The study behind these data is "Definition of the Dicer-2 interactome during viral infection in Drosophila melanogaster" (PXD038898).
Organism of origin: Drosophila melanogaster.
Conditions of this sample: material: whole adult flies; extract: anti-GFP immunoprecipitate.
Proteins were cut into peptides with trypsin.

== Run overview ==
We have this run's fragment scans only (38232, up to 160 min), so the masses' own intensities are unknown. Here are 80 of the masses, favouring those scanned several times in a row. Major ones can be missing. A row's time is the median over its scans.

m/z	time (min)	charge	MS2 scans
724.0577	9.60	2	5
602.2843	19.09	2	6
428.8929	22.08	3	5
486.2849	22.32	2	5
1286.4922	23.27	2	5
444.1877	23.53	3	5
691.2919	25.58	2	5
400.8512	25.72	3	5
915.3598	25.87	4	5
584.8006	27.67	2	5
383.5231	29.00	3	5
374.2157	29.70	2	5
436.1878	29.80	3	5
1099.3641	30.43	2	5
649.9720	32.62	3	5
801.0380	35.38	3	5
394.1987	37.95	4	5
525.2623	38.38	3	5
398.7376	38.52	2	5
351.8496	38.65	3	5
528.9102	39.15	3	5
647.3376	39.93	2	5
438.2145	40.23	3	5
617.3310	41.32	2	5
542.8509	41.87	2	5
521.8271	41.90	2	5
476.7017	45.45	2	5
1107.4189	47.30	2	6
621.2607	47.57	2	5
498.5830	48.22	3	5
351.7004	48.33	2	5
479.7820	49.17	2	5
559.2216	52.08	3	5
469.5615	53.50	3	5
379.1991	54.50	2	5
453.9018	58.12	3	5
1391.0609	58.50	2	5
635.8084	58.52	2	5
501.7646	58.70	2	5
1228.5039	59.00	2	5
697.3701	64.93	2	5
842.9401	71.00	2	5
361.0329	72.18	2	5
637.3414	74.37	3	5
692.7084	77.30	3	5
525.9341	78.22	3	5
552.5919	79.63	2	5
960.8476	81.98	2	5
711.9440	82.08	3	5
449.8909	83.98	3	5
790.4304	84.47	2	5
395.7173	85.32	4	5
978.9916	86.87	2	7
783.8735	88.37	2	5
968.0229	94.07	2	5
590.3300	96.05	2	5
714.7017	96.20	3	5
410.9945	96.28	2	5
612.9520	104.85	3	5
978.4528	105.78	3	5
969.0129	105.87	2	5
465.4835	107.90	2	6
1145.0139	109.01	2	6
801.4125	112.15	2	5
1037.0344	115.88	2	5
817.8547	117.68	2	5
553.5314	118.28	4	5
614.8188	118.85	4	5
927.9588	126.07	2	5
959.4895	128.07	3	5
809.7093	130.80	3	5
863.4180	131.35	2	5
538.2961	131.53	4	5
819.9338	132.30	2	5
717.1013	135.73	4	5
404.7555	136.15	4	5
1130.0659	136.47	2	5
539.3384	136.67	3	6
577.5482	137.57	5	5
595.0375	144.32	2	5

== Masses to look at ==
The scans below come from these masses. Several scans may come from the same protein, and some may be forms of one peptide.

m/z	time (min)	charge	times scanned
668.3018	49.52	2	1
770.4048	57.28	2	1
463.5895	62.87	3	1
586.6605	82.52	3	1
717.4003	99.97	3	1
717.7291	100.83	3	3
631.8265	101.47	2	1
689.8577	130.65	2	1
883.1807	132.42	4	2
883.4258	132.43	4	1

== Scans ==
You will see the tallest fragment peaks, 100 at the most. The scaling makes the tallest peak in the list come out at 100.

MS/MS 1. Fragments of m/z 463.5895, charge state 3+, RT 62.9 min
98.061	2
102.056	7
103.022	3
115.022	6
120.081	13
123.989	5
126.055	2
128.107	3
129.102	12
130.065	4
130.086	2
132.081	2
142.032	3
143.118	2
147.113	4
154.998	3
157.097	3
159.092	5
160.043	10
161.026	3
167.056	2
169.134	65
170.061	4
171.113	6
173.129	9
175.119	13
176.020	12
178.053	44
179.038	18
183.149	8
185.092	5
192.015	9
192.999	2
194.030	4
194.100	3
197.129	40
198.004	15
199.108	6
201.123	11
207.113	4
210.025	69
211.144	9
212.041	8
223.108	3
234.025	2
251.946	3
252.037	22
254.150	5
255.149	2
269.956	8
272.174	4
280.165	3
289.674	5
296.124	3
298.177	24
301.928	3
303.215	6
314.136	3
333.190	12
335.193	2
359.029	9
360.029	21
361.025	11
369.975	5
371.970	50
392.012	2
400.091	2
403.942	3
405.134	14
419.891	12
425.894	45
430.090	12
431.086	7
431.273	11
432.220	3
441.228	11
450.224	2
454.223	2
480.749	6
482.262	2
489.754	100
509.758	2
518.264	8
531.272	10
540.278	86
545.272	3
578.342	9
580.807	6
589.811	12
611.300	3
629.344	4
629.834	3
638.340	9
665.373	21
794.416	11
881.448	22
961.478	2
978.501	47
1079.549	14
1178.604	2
Fragment assignments: y1 +R (175.119), y2 +K (303.215), y3 +Q (431.273), y4 +F (578.342), y4²⁺ (289.674), y5 +S (665.373), y5²⁺ (333.190), y6 +E (794.416), y7 +S (881.448), y7²⁺ (441.228), y8 +P (978.501), y8²⁺ (489.754), y9 +T (1079.549), y9²⁺ (540.278), y10²⁺ +V (589.811), y11²⁺ +P (638.340), y11³⁺ (425.894), b2 +IP (211.144), y7-H2O²⁺ (432.220), y8-NH3 (961.478), y8-H2O²⁺ (480.749), y9-H2O²⁺ (531.272), y10-H2O²⁺ (580.807), a2 (183.149), int(PVT-H2O) (280.165), int(PSE-H2O) (296.124), int(PVT) (298.177), int(PSE) (314.136), int(PVTPS) (482.262), int(PVTPSE) (611.300), Imm-E (102.056), Imm-F (120.081)
Assignment: IPVTPSESFQKR - 99%
Source protein: Glutamate dehydrogenase, mitochondrial (Gdh, P54385)

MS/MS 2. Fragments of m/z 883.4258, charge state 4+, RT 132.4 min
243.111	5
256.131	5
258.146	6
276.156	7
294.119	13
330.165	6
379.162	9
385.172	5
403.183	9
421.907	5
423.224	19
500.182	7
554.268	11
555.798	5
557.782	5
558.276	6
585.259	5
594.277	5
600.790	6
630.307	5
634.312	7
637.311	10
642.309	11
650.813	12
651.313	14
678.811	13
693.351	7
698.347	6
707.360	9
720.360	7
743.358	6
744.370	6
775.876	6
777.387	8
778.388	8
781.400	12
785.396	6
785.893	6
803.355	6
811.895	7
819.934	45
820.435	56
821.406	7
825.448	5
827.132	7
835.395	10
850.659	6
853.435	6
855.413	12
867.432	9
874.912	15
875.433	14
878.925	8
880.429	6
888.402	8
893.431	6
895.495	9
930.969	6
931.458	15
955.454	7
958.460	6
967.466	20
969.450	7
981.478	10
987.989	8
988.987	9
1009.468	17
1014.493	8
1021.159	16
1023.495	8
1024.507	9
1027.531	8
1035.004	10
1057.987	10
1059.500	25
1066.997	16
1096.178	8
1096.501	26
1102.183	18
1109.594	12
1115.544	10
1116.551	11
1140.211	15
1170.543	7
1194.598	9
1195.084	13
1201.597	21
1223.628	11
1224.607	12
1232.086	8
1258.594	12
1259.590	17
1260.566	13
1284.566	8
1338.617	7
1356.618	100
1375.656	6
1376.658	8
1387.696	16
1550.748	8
Fragment assignments: y2 +EK (276.156), y3 +F (423.224), y4 +M (554.268), y6 +NL (781.400), y8 +GE (967.466), y9 +E (1096.501), y11 +PY (1356.618), y11²⁺ (678.811), y13²⁺ +AK (778.388), y14²⁺ +N (835.395), y17²⁺ +GYQ (1009.468), y19²⁺ +IV (1115.544), y21²⁺ +GT (1194.598), y28³⁺ (1102.183), b5 (634.312), b10²⁺ (600.790), b11²⁺ +T (651.313), b14²⁺ +IVG (785.893), b15²⁺ +Y (867.432), b16²⁺ +Q (931.458), b22³⁺ (855.413), b24²⁺ +GE (1375.656), b25³⁺ +N (955.454), y2-H2O (258.146), y11-H2O (1338.617), y24-NH3²⁺ (1376.658), b11-NH3 (1284.566), b11-H2O²⁺ (642.309), b14-NH3²⁺ (777.387), precursor-H2O⁴⁺ (878.925)
Assignment: LLEDYKN(+0.98)EHGTIVGYQNAKPYEGENLMFEK - 25%; alternatively LLEDYKNEHGTIVGYQ(+0.98)NAKPYEGENLMFEK - 5%; alternatively LLEDYKNEHGTIVGYQNAKPYEGENLMFEK isolated at M+1 - 5%
Source protein: Glutamate dehydrogenase, mitochondrial (Gdh, P54385), if the peptide is right

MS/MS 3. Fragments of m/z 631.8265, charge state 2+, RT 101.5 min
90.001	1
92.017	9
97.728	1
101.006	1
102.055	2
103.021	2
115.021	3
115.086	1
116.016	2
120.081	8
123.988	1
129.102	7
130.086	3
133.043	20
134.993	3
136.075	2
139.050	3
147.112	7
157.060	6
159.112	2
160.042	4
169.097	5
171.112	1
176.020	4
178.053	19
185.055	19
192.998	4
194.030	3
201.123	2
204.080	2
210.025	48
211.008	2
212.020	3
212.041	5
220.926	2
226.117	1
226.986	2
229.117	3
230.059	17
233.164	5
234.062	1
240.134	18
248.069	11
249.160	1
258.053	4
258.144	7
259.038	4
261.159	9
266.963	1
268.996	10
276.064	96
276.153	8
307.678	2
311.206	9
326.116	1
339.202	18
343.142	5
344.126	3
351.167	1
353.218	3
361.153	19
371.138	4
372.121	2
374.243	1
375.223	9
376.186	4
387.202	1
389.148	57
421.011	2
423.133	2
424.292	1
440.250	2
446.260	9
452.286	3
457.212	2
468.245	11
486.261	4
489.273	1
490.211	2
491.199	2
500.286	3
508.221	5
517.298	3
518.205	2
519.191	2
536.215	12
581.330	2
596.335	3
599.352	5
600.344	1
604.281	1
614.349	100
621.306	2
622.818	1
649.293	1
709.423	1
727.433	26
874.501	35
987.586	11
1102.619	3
Fragment assignments: y1 +K (147.112), y2 +E (276.153), y3 +V (375.223), y4 +A (446.260), y5 +A (517.298), y6 +P (614.349), y6²⁺ (307.678), y7 +I (727.433), y8 +F (874.501), y9 +I (987.586), y10 +D (1102.619), b2 +C(+57.02)D (276.064), b3 +I (389.148), b4 +F (536.215), b5 +I (649.293), y1-H2O (129.102), y1-NH3 (130.086), y2-H2O (258.144), y6-H2O (596.335), y7-H2O (709.423), b2-H2O (258.053), b3-H2O (371.138), b4-H2O (518.205), a1 (133.043), a2 (248.069), a3 (361.153), a4 (508.221), a5 (621.306), precursor-H2O²⁺ (622.818), int(PA) (169.097), int(AV) (171.112), int(DI-CO) (201.123), int(DI) (229.117), int(IF-CO) (233.164), int(PAA) (240.134), int(IF) (261.159), int(PAAV) (339.202), int(IPAA) (353.218), int(IFI) (374.243), int(DIF) (376.186), int(PAAVE) (468.245), int(DIFI) (489.273), Imm-E (102.055), Imm-F (120.081)
Assignment: C(+57.02)DIFIPAAVEK - 99%
Source protein: Glutamate dehydrogenase, mitochondrial (Gdh, P54385)

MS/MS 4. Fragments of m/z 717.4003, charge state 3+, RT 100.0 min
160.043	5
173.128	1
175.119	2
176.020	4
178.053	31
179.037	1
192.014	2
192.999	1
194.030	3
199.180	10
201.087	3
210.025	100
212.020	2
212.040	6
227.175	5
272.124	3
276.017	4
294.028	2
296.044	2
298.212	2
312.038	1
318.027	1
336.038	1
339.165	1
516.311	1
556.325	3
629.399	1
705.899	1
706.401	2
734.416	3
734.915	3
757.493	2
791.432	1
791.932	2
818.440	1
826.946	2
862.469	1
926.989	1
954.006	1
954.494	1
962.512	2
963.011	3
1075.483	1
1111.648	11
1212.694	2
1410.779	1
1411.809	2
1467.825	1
Fragment assignments: y1 +R (175.119), y4 +LID (516.311), y5 +I (629.399), y6 +K (757.493), y10 (1111.648), y10²⁺ (556.325), y11 +T (1212.694), y13 +PT (1410.779), y13²⁺ (705.899), y14 +G (1467.825), y14²⁺ (734.416), y15²⁺ +N (791.432), y16²⁺ +A (826.946), y17²⁺ +A (862.469), y18²⁺ +E (926.989), y19²⁺ +A (962.512), b2 +II (227.175), b3 +A (298.212), y16-NH3²⁺ (818.440), y19-NH3²⁺ (954.006), a2 (199.180), int(AEA) (272.124), y13²⁺ iso1 (706.401), y14²⁺ iso1 (734.915), y15²⁺ iso1 (791.932), y19²⁺ iso1 (963.011)
Assignment: IIAEAANGPTTPAADKILIDR - 99%
Source protein: Glutamate dehydrogenase, mitochondrial (Gdh, P54385)

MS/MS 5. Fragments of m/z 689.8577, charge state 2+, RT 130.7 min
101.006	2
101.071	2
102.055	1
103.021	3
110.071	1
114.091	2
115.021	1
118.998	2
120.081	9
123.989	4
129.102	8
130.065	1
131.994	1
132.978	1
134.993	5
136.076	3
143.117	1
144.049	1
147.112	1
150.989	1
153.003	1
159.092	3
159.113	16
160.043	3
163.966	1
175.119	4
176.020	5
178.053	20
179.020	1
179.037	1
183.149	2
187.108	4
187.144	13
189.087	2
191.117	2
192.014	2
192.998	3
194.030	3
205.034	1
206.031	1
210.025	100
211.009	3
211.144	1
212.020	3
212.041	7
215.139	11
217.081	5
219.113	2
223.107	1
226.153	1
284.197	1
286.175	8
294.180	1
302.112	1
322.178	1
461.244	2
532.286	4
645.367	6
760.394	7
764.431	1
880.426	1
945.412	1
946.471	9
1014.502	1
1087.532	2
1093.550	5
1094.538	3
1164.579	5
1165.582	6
Fragment assignments: y1 +R (175.119), y4 +TGQ (461.244), y5 +A (532.286), y6 +I (645.367), y7 +D (760.394), y8 +W (946.471), y9 +F (1093.550), y10 +A (1164.579), b2 +TL (215.139), b3 +A (286.175), a2 (187.144), Imm-Q (101.071), Imm-F (120.081), Imm-W (159.092), y10 iso1 (1165.582)
Assignment: TLAFWDIATGQR - 99%
Source protein: U5 small nuclear ribonucleoprotein 40 kDa protein (Dmel\CG3436, Q9VPL0)

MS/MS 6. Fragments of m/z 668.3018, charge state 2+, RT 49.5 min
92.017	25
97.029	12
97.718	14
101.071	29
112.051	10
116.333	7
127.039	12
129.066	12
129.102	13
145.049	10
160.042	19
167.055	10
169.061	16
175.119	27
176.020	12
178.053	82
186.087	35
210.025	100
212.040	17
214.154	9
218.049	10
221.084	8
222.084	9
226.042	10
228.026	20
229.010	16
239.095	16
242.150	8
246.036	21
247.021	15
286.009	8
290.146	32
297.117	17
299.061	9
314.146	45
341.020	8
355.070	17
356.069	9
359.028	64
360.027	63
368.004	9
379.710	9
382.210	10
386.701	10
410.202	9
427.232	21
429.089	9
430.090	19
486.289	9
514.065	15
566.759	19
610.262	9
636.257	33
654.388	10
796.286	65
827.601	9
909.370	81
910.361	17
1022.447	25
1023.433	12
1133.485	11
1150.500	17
Fragment assignments: y1 +R (175.119), y2 +D (290.146), y6 (636.257), y7 +C(+57.02) (796.286), y8 +L (909.370), y9 +L (1022.447), y10 +Q (1150.500), b2 +GQ (186.087), b3 +Q (314.146), b4 +L (427.232), y10-NH3 (1133.485), y10-H2O²⁺ (566.759), b2-NH3 (169.061), b3-NH3 (297.117), b4-NH3 (410.202), Imm-Q (101.071)
Assignment: GQQLLC(+57.02)SGSDDR - 99%
Source protein: U5 small nuclear ribonucleoprotein 40 kDa protein (Dmel\CG3436, Q9VPL0)

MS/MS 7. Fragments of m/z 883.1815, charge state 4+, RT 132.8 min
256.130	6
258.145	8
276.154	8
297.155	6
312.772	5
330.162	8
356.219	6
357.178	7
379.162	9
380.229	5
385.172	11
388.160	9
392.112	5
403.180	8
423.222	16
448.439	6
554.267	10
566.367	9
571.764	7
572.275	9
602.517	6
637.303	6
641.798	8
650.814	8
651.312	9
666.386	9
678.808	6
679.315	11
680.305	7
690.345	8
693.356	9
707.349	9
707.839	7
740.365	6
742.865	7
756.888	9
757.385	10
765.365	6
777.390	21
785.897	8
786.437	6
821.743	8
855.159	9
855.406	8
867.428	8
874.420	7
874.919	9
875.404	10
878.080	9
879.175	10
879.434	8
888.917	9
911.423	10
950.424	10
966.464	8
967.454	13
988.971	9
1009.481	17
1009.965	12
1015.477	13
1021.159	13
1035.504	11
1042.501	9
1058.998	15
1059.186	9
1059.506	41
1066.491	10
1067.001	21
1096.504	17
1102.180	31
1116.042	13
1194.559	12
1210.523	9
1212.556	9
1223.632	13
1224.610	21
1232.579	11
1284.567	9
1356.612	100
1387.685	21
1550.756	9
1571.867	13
Fragment assignments: y2 +EK (276.154), y3 +F (423.222), y4 +M (554.267), y8 (967.454), y9 +E (1096.504), y11 +PY (1356.612), y11²⁺ (678.808), y12²⁺ +K (742.865), y17²⁺ (1009.481), y18²⁺ +V (1058.998), y21²⁺ +GTI (1194.559), b3 +LLE (356.219), b11²⁺ (650.814), b12²⁺ +I (707.349), b13²⁺ +V (756.888), y2-H2O (258.145), y8-NH3 (950.424), b11-H2O²⁺ (641.798), int(ENL) (357.178), b11²⁺ iso1 (651.312), y11²⁺ iso1 (679.315), b13²⁺ iso1 (757.385)
Assignment: LLEDYKNEHGTIVGYQNAKPYEGENLMFEK - 90%
Source protein: Glutamate dehydrogenase, mitochondrial (Gdh, P54385)

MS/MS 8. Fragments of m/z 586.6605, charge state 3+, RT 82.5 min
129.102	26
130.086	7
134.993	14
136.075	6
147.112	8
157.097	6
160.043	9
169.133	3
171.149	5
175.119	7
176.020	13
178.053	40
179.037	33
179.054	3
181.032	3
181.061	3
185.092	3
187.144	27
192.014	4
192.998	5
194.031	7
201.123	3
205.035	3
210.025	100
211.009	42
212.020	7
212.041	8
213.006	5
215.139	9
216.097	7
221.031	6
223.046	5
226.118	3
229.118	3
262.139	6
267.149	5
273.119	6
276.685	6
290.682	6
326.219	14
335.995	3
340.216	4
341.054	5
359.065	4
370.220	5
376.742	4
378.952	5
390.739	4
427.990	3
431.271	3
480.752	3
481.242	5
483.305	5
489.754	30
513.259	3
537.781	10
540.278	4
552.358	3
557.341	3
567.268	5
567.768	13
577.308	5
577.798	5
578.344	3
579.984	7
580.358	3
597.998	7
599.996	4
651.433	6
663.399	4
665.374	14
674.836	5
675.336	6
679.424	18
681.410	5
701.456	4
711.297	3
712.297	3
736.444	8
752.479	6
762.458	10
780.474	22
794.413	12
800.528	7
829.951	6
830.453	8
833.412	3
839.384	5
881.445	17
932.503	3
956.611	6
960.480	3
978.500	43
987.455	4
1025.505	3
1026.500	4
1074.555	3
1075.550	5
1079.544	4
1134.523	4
Against scan 1, this peptide measures about 369.21 Da heavier. Shared peaks include that scan's y4, y5, y6, y7, y8, y8²⁺, y9 and y9²⁺. Moved by the same mass: that scan's b2 to 580.358 (b6 here).
Fragment assignments: y1 +R (175.119), y3 +QK (431.271), y4 +F (578.344), y5 +S (665.374), y6 +E (794.413), y7 +S (881.445), y8 +P (978.500), y8²⁺ (489.754), y9 +T (1079.544), y9²⁺ (540.278), y15²⁺ (829.951), b2 +VG (157.097), b4 +GR (370.220), b5 +I (483.305), b6 +P (580.358), b6²⁺ (290.682), b7 +V (679.424), b7²⁺ (340.216), b8 +T (780.474), b8²⁺ (390.739), y8-H2O (960.480), y8-H2O²⁺ (480.752), y8-NH3²⁺ (481.242), b8-H2O (762.458), a2 (129.102), a6 (552.358), a7 (651.433), a8 (752.479), y15²⁺ iso1 (830.453)
Assignment: VGGRIPVTPSESFQKR - 99%
Source protein: Glutamate dehydrogenase, mitochondrial (Gdh, P54385)

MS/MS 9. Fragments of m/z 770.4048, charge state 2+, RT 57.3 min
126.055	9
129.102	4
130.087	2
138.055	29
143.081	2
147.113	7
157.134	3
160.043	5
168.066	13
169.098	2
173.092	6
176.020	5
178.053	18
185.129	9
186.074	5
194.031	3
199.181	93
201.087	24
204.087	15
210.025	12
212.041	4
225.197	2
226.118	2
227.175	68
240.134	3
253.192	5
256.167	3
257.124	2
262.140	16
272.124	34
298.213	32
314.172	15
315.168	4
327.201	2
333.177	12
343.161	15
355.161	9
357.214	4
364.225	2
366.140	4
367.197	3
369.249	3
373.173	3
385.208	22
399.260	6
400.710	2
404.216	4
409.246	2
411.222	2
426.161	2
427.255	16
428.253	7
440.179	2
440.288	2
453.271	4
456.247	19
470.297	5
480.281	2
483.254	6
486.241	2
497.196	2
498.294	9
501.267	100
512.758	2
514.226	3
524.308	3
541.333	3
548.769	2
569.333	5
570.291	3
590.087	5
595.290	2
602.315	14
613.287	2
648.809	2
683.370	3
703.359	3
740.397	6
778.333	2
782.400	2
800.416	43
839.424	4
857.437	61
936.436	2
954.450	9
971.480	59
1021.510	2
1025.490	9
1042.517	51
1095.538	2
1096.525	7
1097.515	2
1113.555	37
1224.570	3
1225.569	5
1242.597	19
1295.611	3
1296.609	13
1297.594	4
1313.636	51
Against scan 4, this peptide measures about 610.38 Da lighter. The peaks in common include scan 4's b2 and b3. Shifted by that mass, divided by the ion's charge: that scan's y6 to 147.113 (y1 here), y10 to 501.267 (y5 here), y11 to 602.315 (y6 here), y13²⁺ to 400.710 (y8²⁺ here), y14 to 857.437 (y9 here).
Fragment assignments: y1 +K (147.113), y2 +D (262.140), y3 +A (333.177), y4 +A (404.216), y5 +P (501.267), y6 +T (602.315), y7 +T (703.359), y8 +P (800.416), y8²⁺ (400.710), y9 +G (857.437), y10 +N (971.480), y10²⁺ (486.241), y11 +A (1042.517), y12 +A (1113.555), y13 +E (1242.597), y14 +A (1313.636), b2 +II (227.175), b3 +A (298.213), b4 +E (427.255), b5 +A (498.294), b6 +A (569.333), b7 +N (683.370), b8 +G (740.397), y1-H2O (129.102), y1-NH3 (130.087), y3-H2O (315.168), y5-H2O (483.254), y8-H2O (782.400), y9-H2O (839.424), y10-NH3 (954.450), y11-NH3 (1025.490), y11-H2O²⁺ (512.758), y12-H2O (1095.538), y12-NH3 (1096.525), y12-NH3²⁺ (548.769), y13-NH3 (1225.569), y13-NH3²⁺ (613.287), y14-NH3 (1296.609), y14-NH3²⁺ (648.809), b4-H2O (409.246), b5-H2O (480.281), a2 (199.181), a4 (399.260), a5 (470.297), a6 (541.333), int(AA) (143.081), int(IA-CO) (157.134), int(PA) (169.098), int(AE-CO) (173.092), int(IA) (185.129), int(AE) (201.087), int(PAA) (240.134), int(AAN) (257.124), int(AEA) (272.124), int(IAE) (314.172), int(AEAA) (343.161), int(PAAD) (355.161), int(IAEA) (385.208)
Assignment: IIAEAANGPTTPAADK - 99%
Source protein: Glutamate dehydrogenase, mitochondrial (Gdh, P54385)

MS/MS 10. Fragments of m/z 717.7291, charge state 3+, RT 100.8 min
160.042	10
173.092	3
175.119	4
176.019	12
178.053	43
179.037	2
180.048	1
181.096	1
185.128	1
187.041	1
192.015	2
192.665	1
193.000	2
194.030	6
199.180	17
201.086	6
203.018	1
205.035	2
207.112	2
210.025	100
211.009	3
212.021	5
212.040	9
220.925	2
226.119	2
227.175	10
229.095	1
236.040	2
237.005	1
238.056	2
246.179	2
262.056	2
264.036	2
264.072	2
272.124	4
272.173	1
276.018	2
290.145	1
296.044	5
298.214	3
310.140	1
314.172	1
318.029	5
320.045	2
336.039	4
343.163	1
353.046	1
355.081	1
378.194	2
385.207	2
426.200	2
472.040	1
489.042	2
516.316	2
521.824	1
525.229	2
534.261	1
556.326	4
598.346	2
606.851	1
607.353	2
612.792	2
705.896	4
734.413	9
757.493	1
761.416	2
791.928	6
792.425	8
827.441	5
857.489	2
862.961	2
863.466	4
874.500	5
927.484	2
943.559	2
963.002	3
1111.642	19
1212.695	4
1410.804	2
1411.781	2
Against scan 4, the neutral mass is about 0.99 Da heavier. The peaks in common include scan 4's y4, y6, y10, y10²⁺, y11, y13, y13²⁺ and y14²⁺. Moved by the same mass, divided by the ion's charge: scan 4's y15²⁺ to 791.928, y16²⁺ to 827.441, y17²⁺ to 862.961, y18²⁺ to 927.484, y19²⁺ to 963.002.
Fragment assignments: y1 +R (175.119), y2 +D (290.145), y4 +LI (516.316), y6 +KI (757.493), y8 +AD (943.559), y10 +PA (1111.642), y10²⁺ (556.326), y11 +T (1212.695), y11²⁺ (606.851), y13 +PT (1410.804), y13²⁺ (705.896), y14²⁺ +G (734.413), y15²⁺ +N(+0.98) (791.928), y16²⁺ +A (827.441), y17²⁺ +A (862.961), y18²⁺ +E (927.484), y19²⁺ +A (963.002), b2 +II (227.175), b3 +A (298.214), y11-NH3²⁺ (598.346), a2 (199.180), int(AEA) (272.124), int(IAE) (314.172), int(AEAA) (343.163), int(IAEA) (385.207), y11²⁺ iso1 (607.353), y15²⁺ iso1 (792.425), y17²⁺ iso1 (863.466)
Assignment: IIAEAAN(+0.98)GPTTPAADKILIDR - 99%
Source protein: Glutamate dehydrogenase, mitochondrial (Gdh, P54385)

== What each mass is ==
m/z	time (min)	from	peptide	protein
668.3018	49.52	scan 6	GQQLLC(+57.02)SGSDDR	U5 small nuclear ribonucleoprotein 40 kDa protein (Q9VPL0)
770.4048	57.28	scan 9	IIAEAANGPTTPAADK	Gdh
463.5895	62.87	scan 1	IPVTPSESFQKR	Gdh
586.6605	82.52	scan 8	VGGRIPVTPSESFQKR	Gdh
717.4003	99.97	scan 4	IIAEAANGPTTPAADKILIDR	Gdh
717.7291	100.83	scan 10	IIAEAAN(+0.98)GPTTPAADKILIDR	Gdh
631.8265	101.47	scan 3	C(+57.02)DIFIPAAVEK	Gdh
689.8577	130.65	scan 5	TLAFWDIATGQR	U5 small nuclear ribonucleoprotein 40 kDa protein (Q9VPL0)
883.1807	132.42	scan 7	LLEDYKNEHGTIVGYQNAKPYEGENLMFEK	Gdh
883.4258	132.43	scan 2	LLEDYKN(+0.98)EHGTIVGYQNAKPYEGENLMFEK (only a guess)	Gdh, if the peptide is right

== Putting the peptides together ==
- Scans 1, 3, 4, 7, 8, 9 and 10: 6 peptides of Glutamate dehydrogenase, mitochondrial (Gdh, P54385). These scans cover residues 338-378, 392-412 and 486-501 of its 562 residues. Scan 2 may belong here too.
- Scans 5 and 6: 2 peptides of U5 small nuclear ribonucleoprotein 40 kDa protein (Dmel\CG3436, Q9VPL0). These scans cover residues 121-132 and 152-163 of its 347 residues.